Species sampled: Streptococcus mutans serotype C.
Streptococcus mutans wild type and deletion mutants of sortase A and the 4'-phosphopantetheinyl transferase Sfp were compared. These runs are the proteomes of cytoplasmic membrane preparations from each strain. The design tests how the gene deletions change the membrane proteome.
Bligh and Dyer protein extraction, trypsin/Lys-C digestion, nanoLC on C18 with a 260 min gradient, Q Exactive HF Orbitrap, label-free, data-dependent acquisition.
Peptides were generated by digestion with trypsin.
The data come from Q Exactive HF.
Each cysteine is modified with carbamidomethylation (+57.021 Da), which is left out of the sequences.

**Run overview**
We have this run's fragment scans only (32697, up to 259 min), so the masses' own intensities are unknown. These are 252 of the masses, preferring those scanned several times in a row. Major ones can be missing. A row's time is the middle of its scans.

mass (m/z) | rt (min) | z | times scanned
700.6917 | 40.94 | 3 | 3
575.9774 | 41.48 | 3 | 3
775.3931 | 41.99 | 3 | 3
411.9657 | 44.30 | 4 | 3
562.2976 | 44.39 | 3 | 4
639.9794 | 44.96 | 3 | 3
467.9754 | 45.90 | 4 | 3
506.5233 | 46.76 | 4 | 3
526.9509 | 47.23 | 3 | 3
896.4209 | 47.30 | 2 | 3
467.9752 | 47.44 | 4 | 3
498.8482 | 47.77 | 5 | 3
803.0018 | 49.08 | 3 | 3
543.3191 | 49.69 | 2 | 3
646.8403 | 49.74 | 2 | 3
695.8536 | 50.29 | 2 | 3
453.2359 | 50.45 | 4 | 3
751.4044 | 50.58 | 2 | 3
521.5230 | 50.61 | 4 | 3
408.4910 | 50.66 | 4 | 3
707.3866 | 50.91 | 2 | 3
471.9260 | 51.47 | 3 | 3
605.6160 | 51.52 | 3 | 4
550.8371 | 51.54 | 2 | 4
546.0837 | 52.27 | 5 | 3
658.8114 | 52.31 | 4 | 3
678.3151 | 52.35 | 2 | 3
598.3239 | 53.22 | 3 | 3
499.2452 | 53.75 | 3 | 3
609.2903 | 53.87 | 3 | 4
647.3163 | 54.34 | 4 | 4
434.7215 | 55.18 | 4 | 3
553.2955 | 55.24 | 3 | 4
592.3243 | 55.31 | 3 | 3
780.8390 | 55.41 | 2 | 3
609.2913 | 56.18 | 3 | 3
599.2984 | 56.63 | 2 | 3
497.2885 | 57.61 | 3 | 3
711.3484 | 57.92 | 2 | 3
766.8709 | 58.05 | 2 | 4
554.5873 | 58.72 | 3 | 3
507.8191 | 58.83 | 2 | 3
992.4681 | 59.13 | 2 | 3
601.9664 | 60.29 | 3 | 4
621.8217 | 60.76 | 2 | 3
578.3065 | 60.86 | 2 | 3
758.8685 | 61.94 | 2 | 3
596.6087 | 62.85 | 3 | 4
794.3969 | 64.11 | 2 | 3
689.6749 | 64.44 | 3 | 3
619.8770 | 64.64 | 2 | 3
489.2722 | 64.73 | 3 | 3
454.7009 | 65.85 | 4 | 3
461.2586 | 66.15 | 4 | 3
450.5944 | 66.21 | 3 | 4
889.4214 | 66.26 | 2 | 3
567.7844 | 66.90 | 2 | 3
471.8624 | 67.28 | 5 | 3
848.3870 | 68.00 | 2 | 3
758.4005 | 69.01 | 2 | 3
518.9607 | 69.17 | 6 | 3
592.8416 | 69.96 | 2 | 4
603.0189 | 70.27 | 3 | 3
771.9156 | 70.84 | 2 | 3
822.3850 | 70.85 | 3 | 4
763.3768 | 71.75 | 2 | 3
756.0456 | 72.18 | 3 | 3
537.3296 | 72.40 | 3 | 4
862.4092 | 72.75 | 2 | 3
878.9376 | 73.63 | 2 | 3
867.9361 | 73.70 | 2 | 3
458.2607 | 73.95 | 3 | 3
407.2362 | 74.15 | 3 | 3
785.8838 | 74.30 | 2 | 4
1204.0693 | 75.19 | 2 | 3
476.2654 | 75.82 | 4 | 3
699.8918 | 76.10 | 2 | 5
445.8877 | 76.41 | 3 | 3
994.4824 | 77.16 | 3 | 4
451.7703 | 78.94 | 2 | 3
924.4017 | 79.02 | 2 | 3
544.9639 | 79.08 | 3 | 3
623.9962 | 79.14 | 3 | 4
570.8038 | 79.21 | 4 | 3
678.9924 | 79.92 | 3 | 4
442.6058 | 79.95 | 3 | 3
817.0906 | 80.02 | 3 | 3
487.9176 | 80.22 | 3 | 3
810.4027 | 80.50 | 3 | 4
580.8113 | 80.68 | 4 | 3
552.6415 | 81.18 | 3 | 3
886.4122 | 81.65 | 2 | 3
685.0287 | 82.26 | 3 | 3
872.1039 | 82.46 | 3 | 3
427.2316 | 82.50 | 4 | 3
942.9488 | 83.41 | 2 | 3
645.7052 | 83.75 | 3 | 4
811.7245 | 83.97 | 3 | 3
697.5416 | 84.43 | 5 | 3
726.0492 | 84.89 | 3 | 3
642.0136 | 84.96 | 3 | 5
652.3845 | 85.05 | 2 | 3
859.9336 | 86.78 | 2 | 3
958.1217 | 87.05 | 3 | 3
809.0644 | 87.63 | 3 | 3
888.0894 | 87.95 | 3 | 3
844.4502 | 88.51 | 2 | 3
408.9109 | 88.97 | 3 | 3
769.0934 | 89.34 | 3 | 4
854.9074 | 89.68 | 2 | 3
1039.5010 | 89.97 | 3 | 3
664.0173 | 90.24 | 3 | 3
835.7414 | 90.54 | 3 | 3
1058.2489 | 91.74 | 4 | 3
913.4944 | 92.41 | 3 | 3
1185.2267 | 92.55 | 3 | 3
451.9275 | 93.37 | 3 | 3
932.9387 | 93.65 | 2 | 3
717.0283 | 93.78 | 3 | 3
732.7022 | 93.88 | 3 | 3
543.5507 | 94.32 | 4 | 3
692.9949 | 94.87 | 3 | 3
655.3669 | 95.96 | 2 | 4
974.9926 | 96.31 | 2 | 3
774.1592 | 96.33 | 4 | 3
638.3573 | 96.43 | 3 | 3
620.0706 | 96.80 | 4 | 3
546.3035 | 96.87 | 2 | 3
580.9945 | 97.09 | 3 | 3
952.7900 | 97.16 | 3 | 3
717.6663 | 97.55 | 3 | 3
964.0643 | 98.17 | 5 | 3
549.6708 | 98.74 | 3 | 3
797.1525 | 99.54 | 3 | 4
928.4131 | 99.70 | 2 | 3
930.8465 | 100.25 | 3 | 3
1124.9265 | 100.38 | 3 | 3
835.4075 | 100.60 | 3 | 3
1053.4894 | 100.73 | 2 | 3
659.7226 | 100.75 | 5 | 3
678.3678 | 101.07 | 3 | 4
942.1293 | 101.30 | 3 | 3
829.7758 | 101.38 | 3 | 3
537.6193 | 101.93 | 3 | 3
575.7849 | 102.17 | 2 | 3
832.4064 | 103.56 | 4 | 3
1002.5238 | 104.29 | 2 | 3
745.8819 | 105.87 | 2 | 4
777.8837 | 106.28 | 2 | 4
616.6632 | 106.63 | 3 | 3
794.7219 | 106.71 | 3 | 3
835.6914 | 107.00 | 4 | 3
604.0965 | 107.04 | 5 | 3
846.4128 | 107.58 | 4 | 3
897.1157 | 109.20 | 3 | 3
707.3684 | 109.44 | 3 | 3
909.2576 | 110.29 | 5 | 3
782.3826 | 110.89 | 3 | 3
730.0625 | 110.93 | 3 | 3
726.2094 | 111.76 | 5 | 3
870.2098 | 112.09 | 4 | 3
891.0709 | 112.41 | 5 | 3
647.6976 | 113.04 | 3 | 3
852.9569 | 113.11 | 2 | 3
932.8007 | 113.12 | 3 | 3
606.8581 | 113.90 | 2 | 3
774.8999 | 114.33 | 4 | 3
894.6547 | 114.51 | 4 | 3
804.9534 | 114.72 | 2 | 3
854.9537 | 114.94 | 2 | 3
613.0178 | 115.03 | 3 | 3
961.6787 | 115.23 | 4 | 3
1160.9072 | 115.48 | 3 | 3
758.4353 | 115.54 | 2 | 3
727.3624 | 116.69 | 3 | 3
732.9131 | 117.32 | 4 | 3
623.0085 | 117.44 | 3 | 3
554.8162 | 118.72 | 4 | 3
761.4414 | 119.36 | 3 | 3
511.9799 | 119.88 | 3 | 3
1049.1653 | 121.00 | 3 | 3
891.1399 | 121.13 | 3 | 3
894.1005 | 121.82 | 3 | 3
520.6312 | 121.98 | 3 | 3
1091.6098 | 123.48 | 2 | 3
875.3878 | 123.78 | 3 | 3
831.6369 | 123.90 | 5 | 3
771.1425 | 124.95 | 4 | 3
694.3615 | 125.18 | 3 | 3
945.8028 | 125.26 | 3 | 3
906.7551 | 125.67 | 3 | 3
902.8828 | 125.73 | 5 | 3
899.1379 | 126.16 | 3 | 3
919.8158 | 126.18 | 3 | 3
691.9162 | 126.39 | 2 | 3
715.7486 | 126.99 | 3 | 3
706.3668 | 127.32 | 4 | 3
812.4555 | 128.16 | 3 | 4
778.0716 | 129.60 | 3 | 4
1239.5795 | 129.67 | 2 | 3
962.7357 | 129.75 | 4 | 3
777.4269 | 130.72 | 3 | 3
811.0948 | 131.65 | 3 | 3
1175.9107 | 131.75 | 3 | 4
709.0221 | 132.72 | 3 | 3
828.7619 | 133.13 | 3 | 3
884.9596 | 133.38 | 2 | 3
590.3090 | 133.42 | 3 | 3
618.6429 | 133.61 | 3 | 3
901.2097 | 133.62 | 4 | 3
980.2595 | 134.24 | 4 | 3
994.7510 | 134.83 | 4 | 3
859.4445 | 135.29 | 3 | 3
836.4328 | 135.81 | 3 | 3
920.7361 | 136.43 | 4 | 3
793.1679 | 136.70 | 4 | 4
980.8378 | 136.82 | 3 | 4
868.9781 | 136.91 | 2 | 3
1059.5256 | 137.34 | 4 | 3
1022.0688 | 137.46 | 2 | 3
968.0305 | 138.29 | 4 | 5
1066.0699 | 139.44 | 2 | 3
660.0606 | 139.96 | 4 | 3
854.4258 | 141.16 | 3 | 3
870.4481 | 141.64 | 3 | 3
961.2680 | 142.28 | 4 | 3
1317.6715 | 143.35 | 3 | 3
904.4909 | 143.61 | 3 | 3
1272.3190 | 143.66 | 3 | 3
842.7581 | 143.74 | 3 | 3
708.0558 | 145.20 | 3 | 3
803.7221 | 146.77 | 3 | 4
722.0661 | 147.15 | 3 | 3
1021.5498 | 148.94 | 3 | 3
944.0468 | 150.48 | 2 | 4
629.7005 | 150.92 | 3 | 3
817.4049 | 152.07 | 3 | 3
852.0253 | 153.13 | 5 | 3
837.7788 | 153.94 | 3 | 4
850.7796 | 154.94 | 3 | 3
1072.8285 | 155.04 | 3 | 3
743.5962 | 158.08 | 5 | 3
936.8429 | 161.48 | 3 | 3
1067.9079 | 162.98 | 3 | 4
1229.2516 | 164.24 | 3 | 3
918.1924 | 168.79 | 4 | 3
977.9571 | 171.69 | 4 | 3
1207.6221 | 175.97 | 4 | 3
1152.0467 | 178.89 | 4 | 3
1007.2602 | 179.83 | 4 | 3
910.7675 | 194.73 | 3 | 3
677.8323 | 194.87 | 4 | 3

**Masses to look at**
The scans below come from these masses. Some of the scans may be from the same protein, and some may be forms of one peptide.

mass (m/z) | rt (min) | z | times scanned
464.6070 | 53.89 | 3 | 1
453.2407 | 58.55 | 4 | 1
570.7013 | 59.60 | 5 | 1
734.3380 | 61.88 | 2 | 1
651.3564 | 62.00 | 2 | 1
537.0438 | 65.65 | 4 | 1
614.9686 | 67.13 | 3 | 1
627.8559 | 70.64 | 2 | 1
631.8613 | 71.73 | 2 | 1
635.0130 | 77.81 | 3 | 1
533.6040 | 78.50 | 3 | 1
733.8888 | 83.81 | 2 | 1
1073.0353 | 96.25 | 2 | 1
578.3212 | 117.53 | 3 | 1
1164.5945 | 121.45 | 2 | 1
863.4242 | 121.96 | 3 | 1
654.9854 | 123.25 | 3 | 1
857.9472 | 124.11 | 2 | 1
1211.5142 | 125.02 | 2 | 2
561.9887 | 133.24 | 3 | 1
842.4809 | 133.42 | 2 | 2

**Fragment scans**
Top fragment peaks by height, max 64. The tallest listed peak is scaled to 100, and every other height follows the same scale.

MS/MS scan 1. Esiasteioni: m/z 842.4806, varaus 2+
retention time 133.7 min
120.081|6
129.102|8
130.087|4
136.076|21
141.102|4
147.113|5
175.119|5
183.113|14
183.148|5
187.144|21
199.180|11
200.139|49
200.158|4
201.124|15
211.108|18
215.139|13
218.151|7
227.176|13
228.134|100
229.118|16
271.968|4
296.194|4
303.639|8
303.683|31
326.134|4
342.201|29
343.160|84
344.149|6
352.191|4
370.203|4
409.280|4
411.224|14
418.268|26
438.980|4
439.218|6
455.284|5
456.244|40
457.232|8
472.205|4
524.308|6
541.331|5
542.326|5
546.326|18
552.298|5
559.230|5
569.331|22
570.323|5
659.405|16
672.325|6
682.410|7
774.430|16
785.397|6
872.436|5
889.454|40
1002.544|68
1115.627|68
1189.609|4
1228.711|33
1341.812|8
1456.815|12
Fragment assignments: {"147.11": "y1 +K", "218.15": "y2 +A", "418.27": "y4 +SL", "546.33": "y5 +Q", "659.41": "y6 +I", "774.43": "y7 +D", "889.45": "y8 +D", "1002.54": "y9 +I", "1115.63": "y10 +L", "1228.71": "y11 +L", "1341.81": "y12 +L", "1456.82": "y13 +D", "228.13": "b2 +NL", "343.16": "b3 +D", "456.24": "b4 +L", "569.33": "b5 +L", "682.41": "b6 +L", "129.10": "y1-18", "130.09": "y1-17", "201.12": "y2-17", "872.44": "y8-17", "211.11": "b2-17", "326.13": "b3-17", "439.22": "b4-17", "552.30": "b5-17", "200.14": "a2", "541.33": "a5", "199.18": "int LL-28", "227.18": "int LL", "229.12": "int LD", "342.20": "int LDL", "455.28": "int LDLL", "472.21": "int DDIQ"}
Interpretation: NLDLLLIDDIQSLAK
Match confidence: 0.99

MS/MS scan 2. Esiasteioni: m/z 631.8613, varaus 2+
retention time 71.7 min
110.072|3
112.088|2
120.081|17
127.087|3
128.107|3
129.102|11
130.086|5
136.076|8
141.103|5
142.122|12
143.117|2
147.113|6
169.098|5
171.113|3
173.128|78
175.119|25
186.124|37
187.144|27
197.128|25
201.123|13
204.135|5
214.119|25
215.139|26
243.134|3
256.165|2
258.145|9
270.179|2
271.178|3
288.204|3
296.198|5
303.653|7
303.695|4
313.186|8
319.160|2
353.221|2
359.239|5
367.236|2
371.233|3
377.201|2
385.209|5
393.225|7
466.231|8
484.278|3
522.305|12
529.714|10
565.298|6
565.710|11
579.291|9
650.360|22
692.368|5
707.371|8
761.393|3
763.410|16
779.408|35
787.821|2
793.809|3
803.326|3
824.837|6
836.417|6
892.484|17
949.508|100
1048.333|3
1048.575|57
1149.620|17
Fragment assignments: {"175.12": "y1 +R", "288.20": "y2 +L", "359.24": "y3 +A", "522.31": "y4 +Y", "650.36": "y5 +Q", "779.41": "y6 +E", "892.48": "y7 +L", "949.51": "y8 +G", "1048.58": "y9 +V", "1149.62": "y10 +T", "215.14": "b2 +IT", "371.23": "b4 +VG", "271.18": "y2-17", "761.39": "y6-18", "197.13": "b2-18", "296.20": "b3-18", "353.22": "b4-18", "187.14": "a2", "143.12": "int GL-28", "171.11": "int GL", "173.13": "int TV-28", "201.12": "int TV", "243.13": "int LE", "258.15": "int TVG", "270.18": "int VGL", "112.09": "Imm-R-17", "136.08": "Imm-Y"}
Interpretation: ITVGLEQYALR
Match confidence: 0.99
Probably mixed in: NVVLEAAVFDGK, 2+, precursor 631.34. Ions: y1 147.11, y2 204.14, b2 214.12, b3 313.19, y3 319.16, y4 466.23, y5 565.30, y7 707.37, y8 836.42

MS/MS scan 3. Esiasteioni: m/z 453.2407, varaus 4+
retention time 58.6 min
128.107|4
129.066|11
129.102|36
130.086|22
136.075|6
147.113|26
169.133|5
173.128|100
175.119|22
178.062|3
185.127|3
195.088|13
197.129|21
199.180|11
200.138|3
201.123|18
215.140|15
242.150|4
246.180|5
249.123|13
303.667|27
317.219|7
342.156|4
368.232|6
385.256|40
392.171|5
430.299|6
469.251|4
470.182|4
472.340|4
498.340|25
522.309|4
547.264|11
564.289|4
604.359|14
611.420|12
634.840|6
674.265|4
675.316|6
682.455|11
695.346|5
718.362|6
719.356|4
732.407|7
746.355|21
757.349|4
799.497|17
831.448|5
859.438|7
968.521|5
Fragment assignments: {"147.11": "y1 +K", "317.22": "y3 +GL", "430.30": "y4 +I", "799.50": "y8", "634.84": "y13(2+)", "469.25": "y14(3+) +H", "201.12": "b2 +SI", "129.10": "y1-18", "130.09": "y1-17", "173.13": "a2", "242.15": "int GAL", "342.16": "int FGH"}
Interpretation: SIFGHSMGGHGALQIGLK
Match confidence: 0.90
Probably mixed in: NREFQAILPIR, 3+, precursor 452.93. Ions: y1 175.12, y3 385.26, y4 498.34, b4 547.26, y5 611.42, b5 675.32, y6 682.46, b6 746.36, b7 859.44

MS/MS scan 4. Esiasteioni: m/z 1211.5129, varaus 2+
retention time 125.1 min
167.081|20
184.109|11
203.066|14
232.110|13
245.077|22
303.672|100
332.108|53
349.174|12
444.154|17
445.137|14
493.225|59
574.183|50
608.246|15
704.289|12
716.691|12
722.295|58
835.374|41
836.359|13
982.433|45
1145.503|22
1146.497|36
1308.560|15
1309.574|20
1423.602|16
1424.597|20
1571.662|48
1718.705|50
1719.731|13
Fragment assignments: {"349.17": "y3 +SDK", "493.23": "y5 +GS", "608.25": "y6 +D", "722.30": "y7 +N", "835.37": "y8 +I", "982.43": "y9 +F", "1145.50": "y10 +Y", "1308.56": "y11 +Y", "1423.60": "y12 +D", "704.29": "b6", "444.15": "b4-18", "445.14": "b4-17", "574.18": "b5-17", "232.11": "a2", "203.07": "int SD", "245.08": "int DE", "332.11": "int SDE", "1146.50": "y10 M+1", "1309.57": "y11 M+1", "1424.60": "y12 M+1"}
Interpretation: QMSDELFFDYYFINDGSSDK via the M+1 peak
Match confidence: 0.99

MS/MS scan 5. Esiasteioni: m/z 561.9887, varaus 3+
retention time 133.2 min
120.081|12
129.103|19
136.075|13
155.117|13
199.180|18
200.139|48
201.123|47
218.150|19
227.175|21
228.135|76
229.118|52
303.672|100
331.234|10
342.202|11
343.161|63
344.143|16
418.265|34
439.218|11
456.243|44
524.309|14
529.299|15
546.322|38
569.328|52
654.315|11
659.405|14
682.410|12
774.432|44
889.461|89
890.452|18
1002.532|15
Same neutral mass as scan 1, in a different charge state and at about the same time. The peaks in common include that scan's b6, y2, y4, y5, y6, y7, y8 and y9.
Fragment assignments: {"218.15": "y2 +AK", "331.23": "y3 +L", "418.27": "y4 +S", "546.32": "y5 +Q", "659.41": "y6 +I", "774.43": "y7 +D", "889.46": "y8 +D", "1002.53": "y9 +I", "228.14": "b2 +NL", "343.16": "b3 +D", "456.24": "b4 +L", "569.33": "b5 +L", "682.41": "b6 +L", "129.10": "y1-18", "201.12": "y2-17", "529.30": "y5-17", "439.22": "b4-17", "200.14": "a2", "199.18": "int LL-28", "227.18": "int LL", "229.12": "int LD", "342.20": "int LDL", "344.14": "int IDD"}
Interpretation: NLDLLLIDDIQSLAK
Match confidence: 0.99

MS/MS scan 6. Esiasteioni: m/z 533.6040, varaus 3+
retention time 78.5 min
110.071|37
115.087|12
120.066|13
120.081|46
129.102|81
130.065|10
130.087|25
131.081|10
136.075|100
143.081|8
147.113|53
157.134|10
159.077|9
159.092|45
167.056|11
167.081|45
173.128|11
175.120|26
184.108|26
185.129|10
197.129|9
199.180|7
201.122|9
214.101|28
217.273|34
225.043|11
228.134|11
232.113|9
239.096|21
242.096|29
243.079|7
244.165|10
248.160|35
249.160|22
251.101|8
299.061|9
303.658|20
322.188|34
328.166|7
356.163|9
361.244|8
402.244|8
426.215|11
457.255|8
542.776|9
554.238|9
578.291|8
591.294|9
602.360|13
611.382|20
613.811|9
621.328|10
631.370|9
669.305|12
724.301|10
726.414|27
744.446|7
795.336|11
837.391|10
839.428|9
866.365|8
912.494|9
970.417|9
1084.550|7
Fragment assignments: {"147.11": "y1 +K", "248.16": "y2 +T", "361.24": "y3 +L", "611.38": "y5 +HL", "726.41": "y6 +D", "912.49": "y7 +W", "1084.55": "y9 +GD", "542.78": "y9(2+)", "578.29": "y10(2+) +A", "613.81": "y11(2+) +A", "129.10": "y1-18", "130.09": "y1-17", "242.10": "b2-18", "243.08": "b2-17", "356.16": "b3-17", "426.22": "b4-18", "669.31": "b7-18", "970.42": "b9-18", "554.24": "b10-18(2+)", "232.11": "a2", "110.07": "Imm-H", "159.09": "Imm-W"}
Interpretation: QMIAAGDWDHLLTK
Match confidence: 0.99

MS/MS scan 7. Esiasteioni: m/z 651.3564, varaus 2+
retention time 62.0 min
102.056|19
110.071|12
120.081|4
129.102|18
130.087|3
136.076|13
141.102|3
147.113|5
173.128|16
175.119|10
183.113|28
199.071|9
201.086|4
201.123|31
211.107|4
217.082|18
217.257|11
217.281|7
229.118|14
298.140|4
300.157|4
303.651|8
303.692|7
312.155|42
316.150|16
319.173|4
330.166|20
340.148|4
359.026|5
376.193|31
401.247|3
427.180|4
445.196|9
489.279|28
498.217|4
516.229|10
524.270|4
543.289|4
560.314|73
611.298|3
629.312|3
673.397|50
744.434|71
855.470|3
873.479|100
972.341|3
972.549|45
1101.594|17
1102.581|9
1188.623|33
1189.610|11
Fragment assignments: {"175.12": "y1 +R", "319.17": "y3 +GS", "376.19": "y4 +G", "489.28": "y5 +L", "560.31": "y6 +A", "673.40": "y7 +I", "744.43": "y8 +A", "873.48": "y9 +E", "972.55": "y10 +V", "1101.59": "y11 +E", "1188.62": "y12 +S", "201.12": "b2 +IS", "330.17": "b3 +E", "629.31": "b6 +VEA", "543.29": "y6-17", "855.47": "y9-18", "183.11": "b2-18", "312.16": "b3-18", "611.30": "b6-18", "173.13": "a2", "199.07": "int SE-18", "201.09": "int EA", "211.11": "int EV-18", "217.08": "int SE", "229.12": "int EV", "298.14": "int SEV-18", "300.16": "int VEA", "316.15": "int SEV", "102.06": "Imm-E"}
Interpretation: ISEVEAIALGGSR
Match confidence: 0.99

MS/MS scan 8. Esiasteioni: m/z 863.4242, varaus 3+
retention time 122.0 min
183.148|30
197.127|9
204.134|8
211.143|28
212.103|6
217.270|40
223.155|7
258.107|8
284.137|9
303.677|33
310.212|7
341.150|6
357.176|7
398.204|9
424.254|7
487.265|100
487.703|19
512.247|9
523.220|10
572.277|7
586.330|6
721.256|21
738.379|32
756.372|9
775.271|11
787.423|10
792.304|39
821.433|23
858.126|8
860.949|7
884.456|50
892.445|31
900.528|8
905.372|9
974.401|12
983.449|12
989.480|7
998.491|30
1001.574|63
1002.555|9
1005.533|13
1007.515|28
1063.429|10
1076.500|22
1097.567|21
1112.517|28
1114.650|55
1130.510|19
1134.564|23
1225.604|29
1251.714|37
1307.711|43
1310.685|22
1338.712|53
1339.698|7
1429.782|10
Fragment assignments: {"204.13": "y2 +GK", "487.27": "y4 +PW", "586.33": "y5 +V", "787.42": "y7 +SN", "884.46": "y8 +P", "998.49": "y9 +N", "1097.57": "y10 +V", "1307.71": "y12 +PI", "212.10": "b2 +NP", "721.26": "b6", "792.30": "b7 +A", "905.37": "b8 +I", "775.27": "b7-17", "974.40": "b9-18", "310.21": "int PIV", "398.20": "int VNPS", "424.25": "int PIVN"}
Interpretation: NPDCYAAISAFAPIVNPSNVPWGK
Match confidence: 0.99
Probably mixed in: RGELGENLENLIHITINGVATGLR, 3+, precursor 863.81. Ions: y9 900.53, y10 1001.57, y11 1114.65, y12 1251.71

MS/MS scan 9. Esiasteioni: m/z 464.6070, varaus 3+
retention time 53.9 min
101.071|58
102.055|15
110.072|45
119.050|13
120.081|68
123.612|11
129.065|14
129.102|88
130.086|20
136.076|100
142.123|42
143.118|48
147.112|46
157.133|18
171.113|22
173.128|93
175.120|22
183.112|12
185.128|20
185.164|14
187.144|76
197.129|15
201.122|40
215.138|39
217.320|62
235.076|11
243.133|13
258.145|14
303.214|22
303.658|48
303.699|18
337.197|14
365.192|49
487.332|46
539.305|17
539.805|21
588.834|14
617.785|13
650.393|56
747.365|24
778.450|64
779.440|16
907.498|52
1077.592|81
Fragment assignments: {"147.11": "y1 +K", "303.21": "y2 +R", "487.33": "y4 +AL", "650.39": "y5 +Y", "778.45": "y6 +Q", "907.50": "y7 +E", "1077.59": "y9 +GL", "539.31": "y9(2+)", "588.83": "y10(2+) +V", "215.14": "b2 +IT", "129.10": "y1-18", "130.09": "y1-17", "197.13": "b2-18", "187.14": "a2", "143.12": "int GL-28", "157.13": "int AL-28", "171.11": "int GL", "173.13": "int TV-28", "183.11": "int TV-18", "185.13": "int AL", "201.12": "int TV", "243.13": "int LE", "258.15": "int TVG", "101.07": "Imm-Q", "102.06": "Imm-E", "136.08": "Imm-Y", "539.81": "y9(2+) M+1"}
Interpretation: ITVGLEQYALRK via the M+1 peak
Match confidence: 0.99

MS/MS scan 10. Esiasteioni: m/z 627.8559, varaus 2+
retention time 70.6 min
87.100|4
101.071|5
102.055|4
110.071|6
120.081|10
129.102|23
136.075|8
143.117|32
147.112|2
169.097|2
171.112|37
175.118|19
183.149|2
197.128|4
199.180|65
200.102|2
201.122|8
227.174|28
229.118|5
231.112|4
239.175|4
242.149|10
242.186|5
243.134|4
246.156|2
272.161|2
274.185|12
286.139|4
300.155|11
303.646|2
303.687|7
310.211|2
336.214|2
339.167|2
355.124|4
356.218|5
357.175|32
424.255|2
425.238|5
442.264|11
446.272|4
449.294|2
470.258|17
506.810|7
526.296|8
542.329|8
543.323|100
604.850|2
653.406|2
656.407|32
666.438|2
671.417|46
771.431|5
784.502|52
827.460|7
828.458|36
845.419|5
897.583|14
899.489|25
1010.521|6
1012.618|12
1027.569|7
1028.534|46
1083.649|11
Fragment assignments: {"175.12": "y1 +R", "246.16": "y2 +A", "446.27": "y4 +SL", "543.32": "y5 +P", "656.41": "y6 +L", "771.43": "y7 +D", "828.46": "y8 +G", "899.49": "y9 +A", "1028.53": "y10 +E", "227.17": "b2 +LI", "356.22": "b3 +E", "526.30": "y5-17", "1010.52": "y10-18", "199.18": "a2", "201.12": "int SL", "229.12": "int DL", "243.13": "int IE", "272.16": "int SLA", "286.14": "int GDL", "102.06": "Imm-E"}
Interpretation: LIEAGDLPSLAR
Match confidence: 0.99
Probably mixed in: GLADIIKPALSR, 2+, precursor 627.38. Ions: b2 171.11, b3 242.15, b4 357.18, b5 470.26, y6 671.42, y7 784.50, y8 897.58, y9 1012.62, y10 1083.65

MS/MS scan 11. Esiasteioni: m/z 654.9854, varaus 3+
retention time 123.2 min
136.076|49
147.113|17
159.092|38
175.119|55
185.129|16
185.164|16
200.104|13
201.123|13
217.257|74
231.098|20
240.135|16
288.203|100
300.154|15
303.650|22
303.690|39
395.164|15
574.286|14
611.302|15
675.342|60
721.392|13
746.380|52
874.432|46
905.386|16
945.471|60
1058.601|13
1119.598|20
Fragment assignments: {"175.12": "y1 +R", "288.20": "y2 +L", "574.29": "y5 +NGD", "675.34": "y6 +T", "746.38": "y7 +A", "874.43": "y8 +Q", "945.47": "y9 +A", "905.39": "b8", "201.12": "a2", "185.13": "int AL", "200.10": "int AQ", "300.15": "int DAL"}
Interpretation: LDDDALDFIAQATNGDLR
Match confidence: 0.90

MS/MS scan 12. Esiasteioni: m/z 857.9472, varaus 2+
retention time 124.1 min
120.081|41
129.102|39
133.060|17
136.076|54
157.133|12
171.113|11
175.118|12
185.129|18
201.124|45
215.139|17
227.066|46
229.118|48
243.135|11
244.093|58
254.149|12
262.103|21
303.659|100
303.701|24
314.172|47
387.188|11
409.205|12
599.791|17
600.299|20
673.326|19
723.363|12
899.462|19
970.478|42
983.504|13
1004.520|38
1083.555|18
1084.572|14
Fragment assignments: {"133.06": "y1 +N", "262.10": "y2 +E", "185.13": "b2 +LA", "314.17": "b3 +E", "899.46": "b9", "970.48": "b10 +A", "1083.56": "b11 +L", "244.09": "y2-18", "157.13": "a2", "387.19": "int SAVE"}
Interpretation: LAELSAQADALLSAVEN
Match confidence: 0.90

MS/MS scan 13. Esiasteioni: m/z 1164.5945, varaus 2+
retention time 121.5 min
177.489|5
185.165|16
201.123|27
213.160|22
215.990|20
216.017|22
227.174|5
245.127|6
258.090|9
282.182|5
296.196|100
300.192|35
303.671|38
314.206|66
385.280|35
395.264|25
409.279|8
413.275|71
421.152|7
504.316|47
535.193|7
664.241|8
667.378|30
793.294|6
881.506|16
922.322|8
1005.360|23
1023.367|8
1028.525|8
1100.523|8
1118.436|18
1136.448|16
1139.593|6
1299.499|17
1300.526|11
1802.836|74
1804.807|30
Fragment assignments: {"504.32": "y4", "667.38": "y5 +Y", "881.51": "y7 +TI", "1139.59": "y9 +EE", "1802.84": "y14", "201.12": "b2 +LS", "314.21": "b3 +I", "413.28": "b4 +V", "296.20": "b3-18", "395.26": "b4-18", "385.28": "a4", "185.17": "int IV-28", "213.16": "int IV", "245.13": "int PF", "258.09": "int PC", "282.18": "int SIV-18", "300.19": "int SIV", "421.15": "int PCY", "535.19": "int PCYN", "664.24": "int PCYNE"}
Interpretation: LSIVIPCYNEEETIYPFLK
Match confidence: 0.90

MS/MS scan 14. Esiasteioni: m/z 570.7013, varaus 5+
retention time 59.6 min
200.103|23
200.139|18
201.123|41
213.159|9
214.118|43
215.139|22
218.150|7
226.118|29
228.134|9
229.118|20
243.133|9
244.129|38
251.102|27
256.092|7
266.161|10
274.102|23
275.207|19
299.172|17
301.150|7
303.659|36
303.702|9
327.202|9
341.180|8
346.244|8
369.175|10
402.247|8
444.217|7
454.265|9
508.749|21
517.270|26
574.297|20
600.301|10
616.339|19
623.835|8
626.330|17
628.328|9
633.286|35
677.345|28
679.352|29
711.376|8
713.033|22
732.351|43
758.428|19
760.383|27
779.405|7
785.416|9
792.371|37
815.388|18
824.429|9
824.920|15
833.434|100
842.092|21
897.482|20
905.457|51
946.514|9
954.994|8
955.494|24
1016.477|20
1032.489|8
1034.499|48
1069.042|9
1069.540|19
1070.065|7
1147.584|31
Fragment assignments: no assignments
Interpretation: no reliable match

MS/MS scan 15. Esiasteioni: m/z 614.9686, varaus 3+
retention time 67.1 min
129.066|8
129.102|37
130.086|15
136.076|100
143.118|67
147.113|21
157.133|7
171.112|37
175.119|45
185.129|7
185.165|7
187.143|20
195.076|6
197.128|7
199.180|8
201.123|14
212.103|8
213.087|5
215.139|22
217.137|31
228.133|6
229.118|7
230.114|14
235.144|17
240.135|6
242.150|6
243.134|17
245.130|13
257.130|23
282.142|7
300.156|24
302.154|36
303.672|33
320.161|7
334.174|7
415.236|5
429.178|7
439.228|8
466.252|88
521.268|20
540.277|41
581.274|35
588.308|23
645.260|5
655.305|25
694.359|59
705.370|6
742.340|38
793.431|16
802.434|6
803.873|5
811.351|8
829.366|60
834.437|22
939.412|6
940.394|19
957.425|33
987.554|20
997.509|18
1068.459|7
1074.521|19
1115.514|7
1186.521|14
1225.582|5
Fragment assignments: {"175.12": "y1 +R", "439.23": "y3 +TY", "540.28": "y4 +T", "655.31": "y5 +D", "742.34": "y6 +S", "829.37": "y7 +S", "957.43": "y8 +Q", "1186.52": "y10 +TQ", "171.11": "b2 +GI", "302.15": "b3 +M", "415.24": "b4 +I", "811.35": "y7-18", "939.41": "y8-18", "940.39": "y8-17", "1068.46": "y9-17", "997.51": "b9-17", "143.12": "a2", "212.10": "int TQ-18", "215.14": "int LE-28", "217.14": "int IM-28", "230.11": "int TQ", "243.13": "int LE", "245.13": "int IM", "136.08": "Imm-Y"}
Interpretation: GIMILETQQSSDTTYR
Match confidence: 0.99
Probably mixed in: EGLM(+15.99)TTIHAYTGDQMVLDGPHR, 4+, precursor 615.29. Ions: b3 300.16, y4 466.25, y5 581.27, y6 694.36, y7 793.43

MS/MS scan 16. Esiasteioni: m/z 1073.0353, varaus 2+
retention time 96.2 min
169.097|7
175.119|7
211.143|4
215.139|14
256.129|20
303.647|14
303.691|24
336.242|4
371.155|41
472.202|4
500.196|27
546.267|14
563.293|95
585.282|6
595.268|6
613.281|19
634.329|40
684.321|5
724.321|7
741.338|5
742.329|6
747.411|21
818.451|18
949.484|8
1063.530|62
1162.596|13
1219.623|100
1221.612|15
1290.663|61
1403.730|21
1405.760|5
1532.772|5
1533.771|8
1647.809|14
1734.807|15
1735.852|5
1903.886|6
Fragment assignments: {"175.12": "y1 +R", "563.29": "y5", "634.33": "y6 +A", "747.41": "y7 +L", "818.45": "y8 +A", "949.48": "y9 +M", "1063.53": "y10 +N", "1162.60": "y11 +V", "1219.62": "y12 +G", "1290.66": "y13 +A", "1403.73": "y14 +L", "1532.77": "y15 +E", "1647.81": "y16 +D", "613.28": "b6", "742.33": "b7 +E", "546.27": "y5-17", "595.27": "b6-18", "724.32": "b7-18", "215.14": "a2", "585.28": "a6", "169.10": "int PA", "211.14": "int LP", "256.13": "int PAS", "371.16": "int PASD", "500.20": "int PASDE", "1533.77": "y15 M+1"}
Interpretation: ELPASDELAGVNMALAPGAYR
Match confidence: 0.99

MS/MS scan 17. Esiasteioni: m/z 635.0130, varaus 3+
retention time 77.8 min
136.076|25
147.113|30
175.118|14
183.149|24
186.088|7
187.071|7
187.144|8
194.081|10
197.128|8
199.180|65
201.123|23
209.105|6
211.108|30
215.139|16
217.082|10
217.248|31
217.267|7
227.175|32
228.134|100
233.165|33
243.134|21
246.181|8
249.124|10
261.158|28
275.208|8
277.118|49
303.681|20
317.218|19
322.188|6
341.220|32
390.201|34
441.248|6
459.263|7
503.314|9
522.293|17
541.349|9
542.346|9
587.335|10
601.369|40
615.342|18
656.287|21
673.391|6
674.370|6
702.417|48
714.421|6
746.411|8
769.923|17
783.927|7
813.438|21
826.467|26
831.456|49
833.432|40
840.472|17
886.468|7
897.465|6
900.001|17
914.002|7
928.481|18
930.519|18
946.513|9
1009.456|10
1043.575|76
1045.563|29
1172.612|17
Fragment assignments: {"147.11": "y1 +K", "275.21": "y2 +K", "503.31": "y4 +DI", "746.41": "y6 +NE", "833.43": "y7 +S", "946.51": "y8 +L", "1043.58": "y9 +P", "522.29": "y9(2+)", "1172.61": "y10 +E", "228.13": "b2 +VQ", "341.22": "b3 +I", "615.34": "y5-17", "211.11": "b2-17", "390.20": "int IFE", "656.29": "int PLSNED"}
Interpretation: VQIFELEPLSNEDIKK via the M+1 peak
Match confidence: 0.99

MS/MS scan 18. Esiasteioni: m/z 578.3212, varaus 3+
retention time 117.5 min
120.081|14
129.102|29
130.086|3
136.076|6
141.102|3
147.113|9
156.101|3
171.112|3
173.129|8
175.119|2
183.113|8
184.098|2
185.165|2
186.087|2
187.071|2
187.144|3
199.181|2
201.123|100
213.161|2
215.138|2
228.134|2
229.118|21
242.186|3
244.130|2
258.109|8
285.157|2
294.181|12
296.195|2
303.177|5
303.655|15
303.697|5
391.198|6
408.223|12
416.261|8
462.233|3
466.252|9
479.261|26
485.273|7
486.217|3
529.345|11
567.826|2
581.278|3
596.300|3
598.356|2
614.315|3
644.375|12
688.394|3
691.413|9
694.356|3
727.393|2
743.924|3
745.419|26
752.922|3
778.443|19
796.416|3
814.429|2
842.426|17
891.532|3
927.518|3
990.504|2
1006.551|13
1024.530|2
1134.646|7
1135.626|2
Fragment assignments: {"147.11": "y1 +K", "294.18": "y2 +F", "408.22": "y3 +N", "479.26": "y4 +A", "691.41": "y6 +LV", "778.44": "y7 +S", "891.53": "y8 +I", "1006.55": "y9 +D", "1134.65": "y10 +K", "567.83": "y10(2+)", "688.39": "y13(2+) +GAL", "752.92": "y14(2+) +E", "229.12": "b2 +DL", "486.22": "b5 +EGA", "727.39": "b7 +LK", "842.43": "b8 +D", "129.10": "y1-18", "130.09": "y1-17", "391.20": "y3-17", "462.23": "y4-17", "743.92": "y14-18(2+)", "1024.53": "b10-18", "201.12": "a2", "814.43": "a8", "171.11": "int VA", "185.17": "int LV-28", "186.09": "int AN", "187.07": "int EG", "213.16": "int LV", "242.19": "int LK", "244.13": "int KD", "258.11": "int EGA", "285.16": "int VAN", "120.08": "Imm-F"}
Interpretation: DLEGALKDISLVANFK
Match confidence: 0.99
Probably mixed in: LTSDFAQNITDILAGR, 3+, precursor 578.97. Ions: y1 175.12, b2 215.14, y3 303.18, y4 416.26, y5 529.35, y6 644.38, y7 745.42

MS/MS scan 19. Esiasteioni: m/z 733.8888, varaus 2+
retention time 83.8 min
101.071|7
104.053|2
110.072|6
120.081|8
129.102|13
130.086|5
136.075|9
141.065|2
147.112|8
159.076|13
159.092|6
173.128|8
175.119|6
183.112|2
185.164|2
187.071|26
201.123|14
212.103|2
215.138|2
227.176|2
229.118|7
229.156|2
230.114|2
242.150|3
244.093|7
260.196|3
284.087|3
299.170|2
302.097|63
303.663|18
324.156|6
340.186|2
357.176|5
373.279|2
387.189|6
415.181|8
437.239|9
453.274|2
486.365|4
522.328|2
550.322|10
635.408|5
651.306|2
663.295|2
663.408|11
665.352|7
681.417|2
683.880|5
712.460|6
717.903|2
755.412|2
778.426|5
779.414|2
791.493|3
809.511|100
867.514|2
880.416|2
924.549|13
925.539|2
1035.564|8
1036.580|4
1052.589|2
Fragment assignments: {"147.11": "y1 +K", "260.20": "y2 +I", "373.28": "y3 +L", "486.37": "y4 +L", "712.46": "y6 +PE", "809.51": "y7 +P", "1052.59": "y9 +QD", "187.07": "b2 +DA", "302.10": "b3 +D", "415.18": "b4 +L", "129.10": "y1-18", "130.09": "y1-17", "791.49": "y7-18", "1035.56": "y9-17", "284.09": "b3-18", "159.08": "a2", "387.19": "a4", "201.12": "int DL-28", "227.18": "int LL", "229.12": "int DL", "242.15": "int LQ", "244.09": "int QD", "324.16": "int PPE", "340.19": "int PEL", "357.18": "int DLQ", "437.24": "int PPEL", "550.32": "int PPELL", "663.41": "int PPELLI", "101.07": "Imm-Q"}
Interpretation: DADLQDPPELLIK
Match confidence: 0.99

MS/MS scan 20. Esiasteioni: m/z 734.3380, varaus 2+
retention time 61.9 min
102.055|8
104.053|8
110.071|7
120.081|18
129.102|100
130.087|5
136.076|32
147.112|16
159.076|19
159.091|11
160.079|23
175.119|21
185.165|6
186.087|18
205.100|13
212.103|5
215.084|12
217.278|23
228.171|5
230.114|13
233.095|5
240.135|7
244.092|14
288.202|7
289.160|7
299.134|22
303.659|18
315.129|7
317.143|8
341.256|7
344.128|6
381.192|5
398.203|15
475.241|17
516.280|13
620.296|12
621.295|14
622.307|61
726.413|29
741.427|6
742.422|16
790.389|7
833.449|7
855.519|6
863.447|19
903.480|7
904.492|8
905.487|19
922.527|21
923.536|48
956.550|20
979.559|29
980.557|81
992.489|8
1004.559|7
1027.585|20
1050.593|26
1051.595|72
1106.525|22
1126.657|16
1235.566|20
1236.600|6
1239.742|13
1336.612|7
Fragment assignments: {"175.12": "y1 +R", "289.16": "y2 +N", "475.24": "y3 +W", "622.31": "y4 +F", "863.45": "y6 +QI", "992.49": "y7 +E", "1106.53": "y8 +N", "1235.57": "y9 +E", "1336.61": "y10 +T", "233.10": "b2 +MT", "215.08": "b2-18", "344.13": "b3-18", "205.10": "a2", "102.06": "Imm-E", "104.05": "Imm-M", "120.08": "Imm-F", "159.09": "Imm-W"}
Interpretation: MTENEQIFWNR
Match confidence: 0.99

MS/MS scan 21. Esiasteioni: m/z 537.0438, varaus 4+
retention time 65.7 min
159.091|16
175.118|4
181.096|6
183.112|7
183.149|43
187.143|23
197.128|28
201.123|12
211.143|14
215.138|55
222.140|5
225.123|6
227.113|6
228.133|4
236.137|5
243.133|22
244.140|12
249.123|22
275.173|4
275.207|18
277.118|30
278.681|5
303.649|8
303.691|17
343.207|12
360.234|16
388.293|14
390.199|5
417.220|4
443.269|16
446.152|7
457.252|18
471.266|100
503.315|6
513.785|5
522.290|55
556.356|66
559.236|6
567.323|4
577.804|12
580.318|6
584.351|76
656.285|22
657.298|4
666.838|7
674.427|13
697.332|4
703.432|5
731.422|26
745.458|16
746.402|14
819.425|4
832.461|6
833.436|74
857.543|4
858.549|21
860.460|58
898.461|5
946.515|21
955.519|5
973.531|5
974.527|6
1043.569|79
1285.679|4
Fragment assignments: {"275.21": "y2 +KK", "388.29": "y3 +I", "503.32": "y4 +D", "746.40": "y6 +NE", "833.44": "y7 +S", "417.22": "y7(2+)", "946.52": "y8 +L", "1043.57": "y9 +P", "522.29": "y9(2+)", "1285.68": "y11 +LE", "244.14": "b2 +SR", "343.21": "b3 +V", "471.27": "b4 +Q", "236.14": "b4(2+)", "584.35": "b5 +I", "731.42": "b6 +F", "860.46": "b7 +E", "973.53": "b8 +L", "577.80": "y10-18(2+)", "227.11": "b2-17", "567.32": "b5-17", "955.52": "b8-18", "443.27": "a4", "556.36": "a5", "832.46": "a7", "183.11": "int LS-18", "183.15": "int PL-28", "201.12": "int LS", "211.14": "int PL", "215.14": "int EL-28", "225.12": "int EL-18", "228.13": "int VQ", "243.13": "int EL", "249.12": "int FE-28", "277.12": "int FE", "390.20": "int IFE", "446.15": "int SNED", "656.29": "int PLSNED", "974.53": "b8 M+1"}
Interpretation: SRVQIFELEPLSNEDIKK
Match confidence: 0.99

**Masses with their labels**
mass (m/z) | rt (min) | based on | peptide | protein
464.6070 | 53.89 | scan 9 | ITVGLEQYALRK via the M+1 peak | pmi
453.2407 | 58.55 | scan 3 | SIFGHSMGGHGALQIGLK | fghA
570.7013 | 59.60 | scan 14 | not assigned | -
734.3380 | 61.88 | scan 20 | MTENEQIFWNR | dnaA
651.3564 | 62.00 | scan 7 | ISEVEAIALGGSR | DUF4037 domain-containing protein (A0AAX1K4Y3)
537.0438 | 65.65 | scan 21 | SRVQIFELEPLSNEDIKK | Replication-associated recombination protein A (A0AAX1K137)
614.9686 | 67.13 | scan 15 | GIMILETQQSSDTTYR | pmi
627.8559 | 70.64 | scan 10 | LIEAGDLPSLAR | Replication-associated recombination protein A (A0AAX1K137)
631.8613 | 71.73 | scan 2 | ITVGLEQYALR | pmi
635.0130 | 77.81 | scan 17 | VQIFELEPLSNEDIKK via the M+1 peak | Replication-associated recombination protein A (A0AAX1K137)
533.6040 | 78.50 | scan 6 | QMIAAGDWDHLLTK | pmi
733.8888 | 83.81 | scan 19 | DADLQDPPELLIK | Glycosyltransferase family 2 protein (I6L8M3)
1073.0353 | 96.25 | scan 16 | ELPASDELAGVNMALAPGAYR | Cupin type-1 domain-containing protein (Q8DWC5)
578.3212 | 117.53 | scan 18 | DLEGALKDISLVANFK | dnaA
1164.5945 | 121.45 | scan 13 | LSIVIPCYNEEETIYPFLK | Glycosyltransferase family 2 protein (I6L8M3)
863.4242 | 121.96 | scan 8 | NPDCYAAISAFAPIVNPSNVPWGK | fghA
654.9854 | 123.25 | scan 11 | LDDDALDFIAQATNGDLR | Replication-associated recombination protein A (A0AAX1K137)
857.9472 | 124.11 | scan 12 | LAELSAQADALLSAVEN | NADPH-dependent FMN reductase-like domain-containing protein (Q8DWD8)
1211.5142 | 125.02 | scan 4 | QMSDELFFDYYFINDGSSDK via the M+1 peak | Glycosyltransferase family 2 protein (I6L8M3)
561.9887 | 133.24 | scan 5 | NLDLLLIDDIQSLAK | dnaA
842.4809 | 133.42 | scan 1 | NLDLLLIDDIQSLAK | dnaA

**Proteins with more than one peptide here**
- Scans 1, 5, 18 and 20: 3 peptides of Chromosomal replication initiator protein DnaA (dnaA, Q8DWN9). These scans cover residues 1-11, 208-222 and 317-332 of its 452 residues.
- Scans 2, 6, 9 and 15: 4 peptides of Mannose-6-phosphate isomerase (pmi, Q59935). These scans cover residues 141-154, 176-191 and 276-287 of its 316 residues.
- Scans 3 and 8: 2 peptides of S-formylglutathione hydrolase (fghA, A0AAX1K242). These scans cover residues 140-181 of its 280 residues.
- Scans 4, 13 and 19: 3 peptides of Glycosyltransferase family 2 protein (IGS65_003960, I6L8M3). These scans cover residues 4-22, 30-49 and 95-107 of its 308 residues.
- Scans 10, 11, 17 and 21: 4 peptides of Replication-associated recombination protein A (IGS65_007070, A0AAX1K137). These scans cover residues 140-157, 176-193 and 265-276 of its 422 residues.